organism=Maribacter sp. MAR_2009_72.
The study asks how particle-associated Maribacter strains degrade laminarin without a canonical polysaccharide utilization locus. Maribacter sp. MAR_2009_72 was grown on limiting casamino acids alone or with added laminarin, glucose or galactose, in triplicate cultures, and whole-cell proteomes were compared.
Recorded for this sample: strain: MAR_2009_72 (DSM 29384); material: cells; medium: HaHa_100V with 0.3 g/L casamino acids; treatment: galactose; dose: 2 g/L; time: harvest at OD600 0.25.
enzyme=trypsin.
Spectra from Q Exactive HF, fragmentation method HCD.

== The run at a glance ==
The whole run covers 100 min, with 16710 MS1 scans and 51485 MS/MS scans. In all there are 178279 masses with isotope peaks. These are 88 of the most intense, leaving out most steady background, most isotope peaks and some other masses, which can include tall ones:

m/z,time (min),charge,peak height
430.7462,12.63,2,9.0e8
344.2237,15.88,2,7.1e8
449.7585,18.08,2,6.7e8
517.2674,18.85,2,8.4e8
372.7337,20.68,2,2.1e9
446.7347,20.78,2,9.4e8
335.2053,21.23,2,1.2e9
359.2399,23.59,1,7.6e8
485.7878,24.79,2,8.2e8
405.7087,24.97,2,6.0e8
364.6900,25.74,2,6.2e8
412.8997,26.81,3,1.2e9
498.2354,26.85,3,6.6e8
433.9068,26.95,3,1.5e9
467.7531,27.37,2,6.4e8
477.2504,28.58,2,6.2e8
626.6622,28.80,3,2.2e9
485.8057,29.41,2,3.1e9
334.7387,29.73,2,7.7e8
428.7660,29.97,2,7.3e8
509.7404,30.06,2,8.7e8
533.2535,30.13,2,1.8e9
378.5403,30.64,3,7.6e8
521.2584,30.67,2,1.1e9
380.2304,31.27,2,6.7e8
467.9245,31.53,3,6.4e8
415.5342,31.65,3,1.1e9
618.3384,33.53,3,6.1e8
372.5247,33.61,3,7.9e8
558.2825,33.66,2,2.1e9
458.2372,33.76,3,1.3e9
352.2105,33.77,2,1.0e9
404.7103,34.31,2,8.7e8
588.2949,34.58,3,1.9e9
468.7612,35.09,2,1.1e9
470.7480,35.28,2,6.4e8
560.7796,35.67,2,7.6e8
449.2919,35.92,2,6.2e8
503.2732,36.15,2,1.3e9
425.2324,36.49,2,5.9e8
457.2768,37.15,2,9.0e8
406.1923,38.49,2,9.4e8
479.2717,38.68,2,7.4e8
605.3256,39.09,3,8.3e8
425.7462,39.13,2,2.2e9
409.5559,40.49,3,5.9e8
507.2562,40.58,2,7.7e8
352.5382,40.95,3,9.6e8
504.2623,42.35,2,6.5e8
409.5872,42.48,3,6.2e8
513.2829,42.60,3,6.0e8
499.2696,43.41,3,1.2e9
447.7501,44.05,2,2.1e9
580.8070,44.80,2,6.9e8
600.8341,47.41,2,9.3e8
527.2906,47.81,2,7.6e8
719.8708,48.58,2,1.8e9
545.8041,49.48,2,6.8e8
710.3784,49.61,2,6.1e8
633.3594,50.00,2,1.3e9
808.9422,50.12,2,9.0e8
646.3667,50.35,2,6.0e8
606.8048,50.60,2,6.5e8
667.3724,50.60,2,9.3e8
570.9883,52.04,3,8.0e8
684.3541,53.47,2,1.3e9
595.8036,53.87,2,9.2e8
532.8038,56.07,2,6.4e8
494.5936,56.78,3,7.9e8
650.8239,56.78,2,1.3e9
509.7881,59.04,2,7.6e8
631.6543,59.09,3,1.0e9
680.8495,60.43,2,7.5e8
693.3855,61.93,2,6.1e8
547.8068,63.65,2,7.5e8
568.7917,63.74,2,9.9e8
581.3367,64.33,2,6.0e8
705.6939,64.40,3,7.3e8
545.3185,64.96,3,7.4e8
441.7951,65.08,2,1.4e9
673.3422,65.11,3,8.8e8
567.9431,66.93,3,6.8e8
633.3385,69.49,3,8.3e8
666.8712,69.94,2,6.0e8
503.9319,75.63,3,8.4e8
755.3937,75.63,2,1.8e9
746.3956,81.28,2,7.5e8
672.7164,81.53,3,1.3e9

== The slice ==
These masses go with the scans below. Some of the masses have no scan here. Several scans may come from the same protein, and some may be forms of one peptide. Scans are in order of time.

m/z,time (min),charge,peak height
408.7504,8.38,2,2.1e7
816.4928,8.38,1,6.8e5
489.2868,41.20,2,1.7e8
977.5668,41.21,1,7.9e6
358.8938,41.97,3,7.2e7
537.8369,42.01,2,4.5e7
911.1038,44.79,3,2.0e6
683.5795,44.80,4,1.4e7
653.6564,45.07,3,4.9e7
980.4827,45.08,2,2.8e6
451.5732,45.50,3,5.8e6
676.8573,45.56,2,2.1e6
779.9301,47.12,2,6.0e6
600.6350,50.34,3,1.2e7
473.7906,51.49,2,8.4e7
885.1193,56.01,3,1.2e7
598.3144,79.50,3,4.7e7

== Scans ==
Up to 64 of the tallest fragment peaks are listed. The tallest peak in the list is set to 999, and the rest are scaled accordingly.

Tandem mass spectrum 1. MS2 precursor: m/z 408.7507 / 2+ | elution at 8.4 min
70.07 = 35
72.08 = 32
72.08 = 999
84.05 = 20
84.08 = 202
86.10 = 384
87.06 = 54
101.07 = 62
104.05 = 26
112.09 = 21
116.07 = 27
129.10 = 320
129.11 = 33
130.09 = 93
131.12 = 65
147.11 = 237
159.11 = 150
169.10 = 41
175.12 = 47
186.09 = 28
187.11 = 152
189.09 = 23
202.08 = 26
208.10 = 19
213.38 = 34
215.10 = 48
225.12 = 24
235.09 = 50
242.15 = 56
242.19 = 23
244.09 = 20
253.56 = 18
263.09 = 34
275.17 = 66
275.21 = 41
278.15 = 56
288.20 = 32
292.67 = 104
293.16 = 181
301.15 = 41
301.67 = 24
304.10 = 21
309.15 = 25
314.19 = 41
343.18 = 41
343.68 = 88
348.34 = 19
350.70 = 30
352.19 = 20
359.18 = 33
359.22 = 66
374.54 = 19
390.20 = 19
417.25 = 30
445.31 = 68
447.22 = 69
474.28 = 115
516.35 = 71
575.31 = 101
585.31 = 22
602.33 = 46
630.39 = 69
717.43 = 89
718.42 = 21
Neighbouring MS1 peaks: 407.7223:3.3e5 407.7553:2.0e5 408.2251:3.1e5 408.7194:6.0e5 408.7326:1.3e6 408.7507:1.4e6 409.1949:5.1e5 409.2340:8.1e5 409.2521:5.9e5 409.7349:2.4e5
Ion assignments: y1 +K 147.11, y2 +K 275.21, y4 +GL 445.31, y5 +A 516.35, y6 +N 630.39, y7 +S 717.43, y7^2+ 359.22, b2 +VS 187.11, b3 +N 301.15, y1-H2O 129.10, y1-NH3 130.09, y7-NH3^2+ 350.70, b2-H2O 169.10, a2 159.11, NA internal 186.09, SN internal 202.08, AGL internal 242.15, LK internal 242.19, imm. V 72.08, imm. K-NH3 84.08, imm. L/I 86.10, imm. N 87.06
Best hit: VSNAGLKK - firm
Protein: DNA-directed RNA polymerase subunit beta (rpoB, A0ABY0U2M5, Maribacter dokdonensis)

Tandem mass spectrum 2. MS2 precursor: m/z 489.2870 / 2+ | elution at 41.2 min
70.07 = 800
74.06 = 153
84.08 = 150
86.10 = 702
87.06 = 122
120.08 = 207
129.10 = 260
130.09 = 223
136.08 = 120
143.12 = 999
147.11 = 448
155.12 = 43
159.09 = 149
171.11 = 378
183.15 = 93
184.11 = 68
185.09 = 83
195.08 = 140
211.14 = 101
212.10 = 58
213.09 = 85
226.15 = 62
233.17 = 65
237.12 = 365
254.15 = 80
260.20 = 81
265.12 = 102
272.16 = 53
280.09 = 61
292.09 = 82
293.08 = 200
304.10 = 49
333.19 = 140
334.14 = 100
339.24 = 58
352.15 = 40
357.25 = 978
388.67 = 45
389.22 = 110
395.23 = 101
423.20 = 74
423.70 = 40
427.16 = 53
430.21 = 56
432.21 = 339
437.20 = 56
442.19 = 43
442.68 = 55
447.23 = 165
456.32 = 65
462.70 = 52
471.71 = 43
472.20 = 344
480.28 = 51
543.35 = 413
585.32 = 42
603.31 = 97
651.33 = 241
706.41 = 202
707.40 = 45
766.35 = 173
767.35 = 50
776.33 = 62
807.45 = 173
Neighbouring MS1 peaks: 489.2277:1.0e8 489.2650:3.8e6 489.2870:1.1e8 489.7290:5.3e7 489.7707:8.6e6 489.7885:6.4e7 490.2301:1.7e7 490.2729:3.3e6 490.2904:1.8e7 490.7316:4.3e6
Ion assignments: y1 +K 147.11, y2 +L 260.20, y3 +P 357.25, y4 +V 456.32, y5 +S 543.35, y6 +Y 706.41, y7 +T 807.45, b2 +GL 171.11, b3 +T 272.16, y1-H2O 129.10, y1-NH3 130.09, y3-H2O 339.24, y7-H2O^2+ 395.23, b3-H2O 254.15, b6-H2O 603.31, a2 143.12, p-H2O^2+ 480.28, PL-CO internal 183.15, PL internal 211.14, TY-CO internal 237.12, TY internal 265.12, TYS-H2O internal 334.14, TYS internal 352.15, imm. P 70.07, imm. T 74.06, imm. K-NH3 84.08, imm. L/I 86.10, imm. Y 136.08
Best hit: GLTYSVPLK - firm
Protein: DNA-directed RNA polymerase subunit beta (rpoB, A0ABY0U2M5, Maribacter dokdonensis)

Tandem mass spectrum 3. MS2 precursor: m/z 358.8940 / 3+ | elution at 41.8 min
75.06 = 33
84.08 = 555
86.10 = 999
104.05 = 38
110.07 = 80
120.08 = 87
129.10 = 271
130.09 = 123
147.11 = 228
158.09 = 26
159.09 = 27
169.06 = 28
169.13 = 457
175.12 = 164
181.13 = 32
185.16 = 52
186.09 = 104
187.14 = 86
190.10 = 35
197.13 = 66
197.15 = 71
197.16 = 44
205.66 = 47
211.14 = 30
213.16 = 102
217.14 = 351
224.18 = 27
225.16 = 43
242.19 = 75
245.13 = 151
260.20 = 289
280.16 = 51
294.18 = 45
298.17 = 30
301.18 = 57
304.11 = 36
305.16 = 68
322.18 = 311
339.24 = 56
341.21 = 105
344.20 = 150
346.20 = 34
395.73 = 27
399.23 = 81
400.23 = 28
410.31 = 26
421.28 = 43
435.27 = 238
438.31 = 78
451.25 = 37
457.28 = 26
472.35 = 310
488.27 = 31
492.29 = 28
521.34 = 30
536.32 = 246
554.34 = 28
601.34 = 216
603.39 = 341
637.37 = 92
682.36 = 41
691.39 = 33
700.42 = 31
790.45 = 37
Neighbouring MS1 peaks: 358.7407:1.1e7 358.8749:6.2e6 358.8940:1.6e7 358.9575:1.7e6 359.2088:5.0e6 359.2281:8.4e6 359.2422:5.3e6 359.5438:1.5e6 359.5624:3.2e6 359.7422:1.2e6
Ion assignments: y1 +R 175.12, y2 +F 322.18, y3 +L 435.27, y4 +T 536.32, y5 +T 637.37, b2 +KL 242.19, b3 +P 339.24, b4 +V 438.31, y1-NH3 158.09, y2-NH3 305.16, b2-H2O 224.18, b2-NH3 225.16, b4-NH3 421.28, b4-NH3^2+ 211.14, b5-H2O 521.34, a4 410.31, PVT-H2O internal 280.16, PVT internal 298.17, imm. K-NH3 84.08, imm. L/I 86.10, imm. F 120.08
Best hit: KLPVTTLFR - firm
Protein: DNA-directed RNA polymerase subunit beta (rpoB, A0ABY0U2M5, Maribacter dokdonensis)

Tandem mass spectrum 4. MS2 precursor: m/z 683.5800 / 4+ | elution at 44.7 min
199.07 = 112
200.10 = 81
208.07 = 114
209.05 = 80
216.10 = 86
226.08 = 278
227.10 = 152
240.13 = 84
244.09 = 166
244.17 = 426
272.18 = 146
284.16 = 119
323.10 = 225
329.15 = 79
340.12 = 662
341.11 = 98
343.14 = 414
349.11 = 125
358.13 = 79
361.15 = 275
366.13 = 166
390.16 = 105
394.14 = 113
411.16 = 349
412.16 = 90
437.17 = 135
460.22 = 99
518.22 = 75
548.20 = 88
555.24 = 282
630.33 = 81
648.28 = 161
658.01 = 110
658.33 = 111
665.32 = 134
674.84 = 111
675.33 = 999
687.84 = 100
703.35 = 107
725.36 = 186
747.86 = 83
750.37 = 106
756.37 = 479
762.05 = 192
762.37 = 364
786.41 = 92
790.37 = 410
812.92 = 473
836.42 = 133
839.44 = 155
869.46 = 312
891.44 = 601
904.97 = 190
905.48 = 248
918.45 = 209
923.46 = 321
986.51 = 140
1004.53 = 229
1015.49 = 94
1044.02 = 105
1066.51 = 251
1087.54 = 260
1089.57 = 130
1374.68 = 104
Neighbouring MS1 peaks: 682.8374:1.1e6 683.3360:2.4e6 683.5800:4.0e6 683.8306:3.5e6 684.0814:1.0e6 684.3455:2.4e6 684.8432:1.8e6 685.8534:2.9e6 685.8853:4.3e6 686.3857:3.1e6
Ion assignments: y6 675.33, y8 +KD 918.45, y12 1374.68, y12^2+ 687.84, y13^2+ +H 756.37, y14^2+ +I 812.92, y15^2+ +I 869.46, y16^2+ +A 904.97, y17^2+ +Y 986.51, y17^3+ 658.01, y18^2+ +D 1044.02, y19^2+ +S 1087.54, y19^3+ 725.36, b2 +EN 244.09, b3 +N 358.13, y13-NH3^2+ 747.86, b2-H2O 226.08, b3-H2O 340.12, b3-NH3 341.11, b4-H2O 411.16, a2 216.10, AQ internal 200.10, y16^2+ 13C 905.48
Best hit: ENNAQSDYAIIHNTLQKDPTNSEK via the M+1 peak - firm
Protein: DNA-directed RNA polymerase subunit beta (rpoB, A0ABY0U2M5, Maribacter dokdonensis)

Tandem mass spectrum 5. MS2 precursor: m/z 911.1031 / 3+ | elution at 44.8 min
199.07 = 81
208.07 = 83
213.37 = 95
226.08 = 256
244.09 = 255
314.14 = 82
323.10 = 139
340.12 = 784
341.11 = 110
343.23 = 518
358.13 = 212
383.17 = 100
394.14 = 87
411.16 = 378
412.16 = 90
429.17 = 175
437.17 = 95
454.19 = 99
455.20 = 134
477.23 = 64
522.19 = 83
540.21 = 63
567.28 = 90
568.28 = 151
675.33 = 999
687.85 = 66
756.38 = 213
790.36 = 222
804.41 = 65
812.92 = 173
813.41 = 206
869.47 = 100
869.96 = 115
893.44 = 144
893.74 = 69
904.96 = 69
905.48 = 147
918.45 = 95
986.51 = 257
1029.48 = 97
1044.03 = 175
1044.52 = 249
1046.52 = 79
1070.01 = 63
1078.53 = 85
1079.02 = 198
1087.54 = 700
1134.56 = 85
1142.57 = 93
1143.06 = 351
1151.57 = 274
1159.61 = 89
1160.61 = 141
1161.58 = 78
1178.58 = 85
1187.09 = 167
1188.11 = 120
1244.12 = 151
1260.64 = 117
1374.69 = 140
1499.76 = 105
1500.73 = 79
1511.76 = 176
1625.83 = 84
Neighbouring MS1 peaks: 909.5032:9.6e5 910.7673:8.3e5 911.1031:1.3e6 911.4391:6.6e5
Ion assignments: y4 477.23, y6 +PT 675.33, y7 +D 790.36, y8 +K 918.45, y9 +Q 1046.52, y10 +L 1159.61, y11 +T 1260.64, y12 +N 1374.69, y12^2+ 687.85, y13 +H 1511.76, y13^2+ 756.38, y14^2+ +I 812.92, y15^2+ +I 869.47, y17^2+ +YA 986.51, y18^2+ +D 1044.03, y19^2+ +S 1087.54, y20^2+ +Q 1151.57, y21^2+ +A 1187.09, y22^2+ +N 1244.12, b2 +EN 244.09, b3 +N 358.13, b4 +A 429.17, y9-NH3 1029.48, y10-NH3 1142.57, y14-NH3^2+ 804.41, y19-H2O^2+ 1078.53, y19-NH3^2+ 1079.02, y20-NH3^2+ 1143.06, y21-NH3^2+ 1178.58, b2-H2O 226.08, b3-H2O 340.12, b3-NH3 341.11, b4-H2O 411.16, b5-NH3 540.21, NAQ internal 314.14, SDYA internal 437.17, y18^2+ 13C 1044.52, y10 13C 1160.61
Best hit: ENNAQSDYAIIHNTLQKDPTNSEK via the M+1 peak - firm
Protein: DNA-directed RNA polymerase subunit beta (rpoB, A0ABY0U2M5, Maribacter dokdonensis)

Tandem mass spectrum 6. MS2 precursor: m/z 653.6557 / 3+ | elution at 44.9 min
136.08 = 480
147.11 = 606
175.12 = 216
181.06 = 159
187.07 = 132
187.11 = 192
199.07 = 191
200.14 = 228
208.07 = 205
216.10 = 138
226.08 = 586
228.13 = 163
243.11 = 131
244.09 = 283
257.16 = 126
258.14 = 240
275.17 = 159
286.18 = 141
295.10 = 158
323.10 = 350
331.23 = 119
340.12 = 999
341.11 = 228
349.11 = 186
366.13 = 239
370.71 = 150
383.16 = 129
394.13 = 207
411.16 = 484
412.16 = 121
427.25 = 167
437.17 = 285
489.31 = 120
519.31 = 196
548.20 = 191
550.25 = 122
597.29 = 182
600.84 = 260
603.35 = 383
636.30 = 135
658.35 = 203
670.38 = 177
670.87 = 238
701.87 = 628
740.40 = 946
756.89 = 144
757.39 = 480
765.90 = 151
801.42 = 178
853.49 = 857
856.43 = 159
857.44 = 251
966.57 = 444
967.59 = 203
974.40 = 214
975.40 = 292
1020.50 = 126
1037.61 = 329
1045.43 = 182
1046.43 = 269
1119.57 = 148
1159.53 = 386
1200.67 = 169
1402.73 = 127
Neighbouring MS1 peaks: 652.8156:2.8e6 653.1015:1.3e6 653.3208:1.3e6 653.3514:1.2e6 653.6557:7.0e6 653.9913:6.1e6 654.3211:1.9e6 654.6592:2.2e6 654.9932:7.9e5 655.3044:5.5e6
Ion assignments: y1 +K 147.11, y2 +Q 275.17, y4 +TL 489.31, y5 +N 603.35, y6 +H 740.40, y6^2+ 370.71, y7 +I 853.49, y7^2+ 427.25, y8 +I 966.57, y9 +A 1037.61, y9^2+ 519.31, y10 +Y 1200.67, y10^2+ 600.84, y11^2+ +D 658.35, y12 +S 1402.73, y12^2+ 701.87, y13^2+ +Q 765.90, y14^2+ +A 801.42, b2 +EN 244.09, y2-H2O 257.16, y2-NH3 258.14, y13-H2O^2+ 756.89, y13-NH3^2+ 757.39, b2-H2O 226.08, b3-H2O 340.12, b3-NH3 341.11, b4-H2O 411.16, a2 216.10, SDY internal 366.13, SDYA internal 437.17, imm. Y 136.08
Best hit: ENNAQSDYAIIHNTLQK - firm
Protein: DNA-directed RNA polymerase subunit beta (rpoB, A0ABY0U2M5, Maribacter dokdonensis)

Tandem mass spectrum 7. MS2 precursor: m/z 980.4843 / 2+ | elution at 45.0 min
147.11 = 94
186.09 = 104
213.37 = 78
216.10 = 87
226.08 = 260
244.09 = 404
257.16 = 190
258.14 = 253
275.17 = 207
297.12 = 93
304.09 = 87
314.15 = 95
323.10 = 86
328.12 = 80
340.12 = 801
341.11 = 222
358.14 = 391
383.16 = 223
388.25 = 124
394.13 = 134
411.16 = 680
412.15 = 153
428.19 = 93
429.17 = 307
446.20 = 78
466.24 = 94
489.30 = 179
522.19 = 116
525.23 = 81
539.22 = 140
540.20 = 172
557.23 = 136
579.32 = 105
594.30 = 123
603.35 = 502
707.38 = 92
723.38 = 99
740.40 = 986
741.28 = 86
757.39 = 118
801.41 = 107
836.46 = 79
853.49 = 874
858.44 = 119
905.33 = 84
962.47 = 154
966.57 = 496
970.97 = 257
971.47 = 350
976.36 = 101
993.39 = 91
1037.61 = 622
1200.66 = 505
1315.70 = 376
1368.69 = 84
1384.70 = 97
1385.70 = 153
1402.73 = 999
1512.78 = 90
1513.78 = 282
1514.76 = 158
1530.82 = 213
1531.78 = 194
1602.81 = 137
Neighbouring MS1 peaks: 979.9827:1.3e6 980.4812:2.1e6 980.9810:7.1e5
Ion assignments: y1 +K 147.11, y2 +Q 275.17, y3 +L 388.25, y4 +T 489.30, y5 +N 603.35, y6 +H 740.40, y7 +I 853.49, y8 +I 966.57, y9 +A 1037.61, y10 +Y 1200.66, y11 +D 1315.70, y12 +S 1402.73, y14^2+ +AQ 801.41, y15^2+ +N 858.44, b2 +EN 244.09, b3 +N 358.14, b4 +A 429.17, b5 +Q 557.23, b9 993.39, y2-H2O 257.16, y2-NH3 258.14, y7-NH3 836.46, y12-NH3 1385.70, y13-H2O 1512.78, y13-NH3 1513.78, y13-NH3^2+ 757.39, b2-H2O 226.08, b3-H2O 340.12, b3-NH3 341.11, b4-H2O 411.16, b5-H2O 539.22, b5-NH3 540.20, b7-H2O 741.28, b8-NH3 905.33, b9-NH3 976.36, a2 216.10, p-H2O^2+ 970.97, p-NH3^2+ 971.47, NA internal 186.09, NAQ internal 314.15, NNAQ internal 428.19, IHNT internal 466.24
Best hit: ENNAQSDYAIIHNTLQK via the M+1 peak - firm
Protein: DNA-directed RNA polymerase subunit beta (rpoB, A0ABY0U2M5, Maribacter dokdonensis)

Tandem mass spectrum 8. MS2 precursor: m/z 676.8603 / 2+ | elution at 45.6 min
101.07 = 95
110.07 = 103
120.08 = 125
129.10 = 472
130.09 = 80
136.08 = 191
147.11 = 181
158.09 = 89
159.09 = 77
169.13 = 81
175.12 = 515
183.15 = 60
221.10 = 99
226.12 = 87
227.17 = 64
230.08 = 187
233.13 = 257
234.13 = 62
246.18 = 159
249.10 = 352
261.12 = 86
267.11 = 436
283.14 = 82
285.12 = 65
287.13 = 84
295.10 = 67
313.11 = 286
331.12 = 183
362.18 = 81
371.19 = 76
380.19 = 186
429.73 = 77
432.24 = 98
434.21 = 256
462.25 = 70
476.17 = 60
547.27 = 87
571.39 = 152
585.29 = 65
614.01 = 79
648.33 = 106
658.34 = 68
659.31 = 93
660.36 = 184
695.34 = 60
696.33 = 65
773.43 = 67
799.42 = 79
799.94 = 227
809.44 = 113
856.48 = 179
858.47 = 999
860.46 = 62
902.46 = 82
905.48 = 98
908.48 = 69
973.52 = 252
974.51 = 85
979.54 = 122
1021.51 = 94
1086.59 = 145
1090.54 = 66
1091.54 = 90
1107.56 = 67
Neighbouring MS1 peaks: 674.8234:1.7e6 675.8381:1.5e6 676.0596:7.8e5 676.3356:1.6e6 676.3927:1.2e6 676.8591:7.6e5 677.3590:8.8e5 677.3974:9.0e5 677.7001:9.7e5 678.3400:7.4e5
Ion assignments: y1 +K 147.11, y2 +V 246.18, y4 +AD 432.24, y5 +D 547.27, y6 +I 660.36, y7 +I 773.43, y9 +AE 973.52, y10 +I 1086.59, b2 +EH 267.11, b3 +I 380.19, y1-H2O 129.10, y1-NH3 130.09, b2-H2O 249.10, b3-H2O 362.18, b9-H2O 974.51, imm. H 110.07
Best hit: EHIAEIIDADVK - good
Protein: DNA-directed RNA polymerase subunit beta (rpoB, A0ABY0U2M5, Maribacter dokdonensis)

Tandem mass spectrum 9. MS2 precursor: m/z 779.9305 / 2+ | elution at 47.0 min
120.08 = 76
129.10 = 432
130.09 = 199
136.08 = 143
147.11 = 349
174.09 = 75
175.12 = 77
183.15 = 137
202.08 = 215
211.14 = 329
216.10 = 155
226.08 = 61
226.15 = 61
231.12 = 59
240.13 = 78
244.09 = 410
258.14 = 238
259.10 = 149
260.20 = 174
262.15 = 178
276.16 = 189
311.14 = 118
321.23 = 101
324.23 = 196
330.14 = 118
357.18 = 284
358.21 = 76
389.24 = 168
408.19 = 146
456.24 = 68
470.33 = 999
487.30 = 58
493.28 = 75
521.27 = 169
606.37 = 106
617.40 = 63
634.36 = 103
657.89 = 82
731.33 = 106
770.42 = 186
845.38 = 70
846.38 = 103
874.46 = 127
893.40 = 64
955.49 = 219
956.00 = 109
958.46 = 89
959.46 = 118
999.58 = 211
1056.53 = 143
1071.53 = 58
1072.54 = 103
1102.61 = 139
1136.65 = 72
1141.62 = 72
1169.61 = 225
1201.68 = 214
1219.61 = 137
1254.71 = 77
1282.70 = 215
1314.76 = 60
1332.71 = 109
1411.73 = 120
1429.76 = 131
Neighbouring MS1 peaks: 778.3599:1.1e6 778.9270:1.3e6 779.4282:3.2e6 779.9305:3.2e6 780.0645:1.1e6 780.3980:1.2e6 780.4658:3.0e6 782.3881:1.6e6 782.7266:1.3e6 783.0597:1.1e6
Ion assignments: y1 +K 147.11, y2 +E 276.16, y3 +L 389.24, y9 1102.61, y10 +V 1201.68, y11 +I 1314.76, y11^2+ 657.89, b2 +NE 244.09, b3 +I 357.18, b4 +V 456.24, b8 955.49, b9 +T 1056.53, b10 +I 1169.61, b11 +L 1282.70, b12 +E 1411.73, y1-H2O 129.10, y1-NH3 130.09, y2-H2O 258.14, b2-H2O 226.08, a2 216.10, a10 1141.62, a11 1254.71, p-H2O^2+ 770.42
Best hit: NEIVLDRDTILEK via the M+1 peak - firm
Protein: DNA-directed RNA polymerase subunit beta (rpoB, A0ABY0U2M5, Maribacter dokdonensis)

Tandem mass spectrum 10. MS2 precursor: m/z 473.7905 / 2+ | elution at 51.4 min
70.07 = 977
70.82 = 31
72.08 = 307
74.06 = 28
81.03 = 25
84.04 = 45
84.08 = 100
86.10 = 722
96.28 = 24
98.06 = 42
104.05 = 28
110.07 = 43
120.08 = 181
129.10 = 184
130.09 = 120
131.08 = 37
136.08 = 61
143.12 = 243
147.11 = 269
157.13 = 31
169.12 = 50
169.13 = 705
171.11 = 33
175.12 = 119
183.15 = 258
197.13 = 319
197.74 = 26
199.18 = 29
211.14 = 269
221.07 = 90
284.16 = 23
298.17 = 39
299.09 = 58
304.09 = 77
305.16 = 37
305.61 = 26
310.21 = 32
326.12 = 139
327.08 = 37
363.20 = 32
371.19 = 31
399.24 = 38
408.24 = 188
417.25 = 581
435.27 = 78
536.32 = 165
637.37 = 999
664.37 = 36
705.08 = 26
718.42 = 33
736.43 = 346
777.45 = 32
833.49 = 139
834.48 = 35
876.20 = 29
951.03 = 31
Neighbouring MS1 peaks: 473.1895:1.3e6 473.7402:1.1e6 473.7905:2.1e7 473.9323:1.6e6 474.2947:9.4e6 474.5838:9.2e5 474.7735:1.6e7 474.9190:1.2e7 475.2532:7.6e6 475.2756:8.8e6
Compared with scan 3, the neutral mass is about 128.09 Da lighter. The peaks in common include that scan's y1, y3, y4 and y5. Moved by the same mass: scan 3's b3 to 211.14 (b2 here), b4 to 310.21 (b3 here).
Ion assignments: y1 +R 175.12, y3 +LF 435.27, y4 +T 536.32, y5 +T 637.37, y6 +V 736.43, y7 +P 833.49, y7^2+ 417.25, b2 +LP 211.14, b3 +V 310.21, y2-NH3 305.16, y6-H2O 718.42, y7-H2O^2+ 408.24, a2 183.15, PV-CO internal 169.13, PV internal 197.13, PVT internal 298.17, imm. P 70.07, imm. V 72.08, imm. T 74.06, imm. L/I 86.10, imm. F 120.08
Best hit: LPVTTLFR - firm
Protein: DNA-directed RNA polymerase subunit beta (rpoB, A0ABY0U2M5, Maribacter dokdonensis)

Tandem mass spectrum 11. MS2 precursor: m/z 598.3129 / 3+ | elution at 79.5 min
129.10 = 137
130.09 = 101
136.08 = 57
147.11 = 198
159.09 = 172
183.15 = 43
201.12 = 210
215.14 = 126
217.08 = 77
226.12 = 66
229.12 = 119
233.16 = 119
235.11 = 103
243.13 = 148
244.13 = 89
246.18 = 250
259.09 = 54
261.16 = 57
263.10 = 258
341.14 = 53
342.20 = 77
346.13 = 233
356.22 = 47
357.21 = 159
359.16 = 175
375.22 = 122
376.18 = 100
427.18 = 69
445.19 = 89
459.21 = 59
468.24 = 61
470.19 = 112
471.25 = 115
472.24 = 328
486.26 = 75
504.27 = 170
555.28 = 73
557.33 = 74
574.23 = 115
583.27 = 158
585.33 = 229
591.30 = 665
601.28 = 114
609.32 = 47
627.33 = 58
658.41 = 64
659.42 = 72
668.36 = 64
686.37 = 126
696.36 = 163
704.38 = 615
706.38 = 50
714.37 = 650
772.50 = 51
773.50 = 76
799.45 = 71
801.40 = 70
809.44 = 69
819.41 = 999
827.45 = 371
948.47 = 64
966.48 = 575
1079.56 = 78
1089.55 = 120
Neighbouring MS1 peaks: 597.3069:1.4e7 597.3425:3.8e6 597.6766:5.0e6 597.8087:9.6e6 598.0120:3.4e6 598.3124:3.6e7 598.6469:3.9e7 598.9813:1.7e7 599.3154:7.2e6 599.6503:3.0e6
Ion assignments: y1 +K 147.11, y2 +V 246.18, y3 +E 375.22, y4 +E 504.27, y5 +S 591.30, y6 +L 704.38, y7 +D 819.41, y8 +F 966.48, y9 +I 1079.56, b2 +DK 244.13, b3 +D 359.16, b4 +I 472.24, b5 +L 585.33, b6 +E 714.37, b7 +I 827.45, b9 +FD 1089.55, y1-H2O 129.10, y1-NH3 130.09, y3-H2O 357.21, y4-H2O 486.26, y6-H2O 686.37, y7-H2O 801.40, y8-H2O 948.47, b2-H2O 226.12, b3-H2O 341.14, b6-H2O 696.36, b7-H2O 809.44, a7 799.45, LS internal 201.12, LE-CO internal 215.14, DI internal 229.12, IF-CO internal 233.16, FD-CO internal 235.11, LE internal 243.13, EE internal 259.09, IF internal 261.16, FD internal 263.10, DIL internal 342.20, SEE internal 346.13, ILE internal 356.22, IFD internal 376.18, DLSE internal 445.19, LSEE internal 459.21, DILE internal 471.25
Best hit: DKDILEIFDLSEEVK - firm
Protein: DNA-directed RNA polymerase subunit beta (rpoB, A0ABY0U2M5, Maribacter dokdonensis)

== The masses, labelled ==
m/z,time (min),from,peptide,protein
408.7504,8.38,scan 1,VSNAGLKK,rpoB
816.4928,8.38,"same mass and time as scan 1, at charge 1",VSNAGLKK,rpoB
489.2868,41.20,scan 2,GLTYSVPLK,rpoB
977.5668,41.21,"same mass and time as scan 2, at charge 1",GLTYSVPLK,rpoB
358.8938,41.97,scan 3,KLPVTTLFR,rpoB
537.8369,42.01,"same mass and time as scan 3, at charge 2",KLPVTTLFR,rpoB
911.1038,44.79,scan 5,ENNAQSDYAIIHNTLQKDPTNSEK via the M+1 peak,rpoB
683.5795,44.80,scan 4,ENNAQSDYAIIHNTLQKDPTNSEK via the M+1 peak,rpoB
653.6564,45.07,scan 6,ENNAQSDYAIIHNTLQK,rpoB
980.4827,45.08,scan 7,ENNAQSDYAIIHNTLQK via the M+1 peak,rpoB
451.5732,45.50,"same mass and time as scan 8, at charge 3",EHIAEIIDADVK,rpoB
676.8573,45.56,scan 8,EHIAEIIDADVK,rpoB
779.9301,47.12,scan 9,NEIVLDRDTILEK via the M+1 peak,rpoB
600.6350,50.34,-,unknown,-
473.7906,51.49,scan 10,LPVTTLFR,rpoB
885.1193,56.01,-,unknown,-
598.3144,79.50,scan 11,DKDILEIFDLSEEVK,rpoB

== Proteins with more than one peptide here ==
- Scans 1, 2, 3, 4, 5, 6, 7, 8, 9, 10 and 11: 9 peptides of DNA-directed RNA polymerase subunit beta (rpoB, A0ABY0U2M5, Maribacter dokdonensis). These scans cover residues 89-97, 197-205, 212-234, 266-290 and 297-320 of its 1269 residues.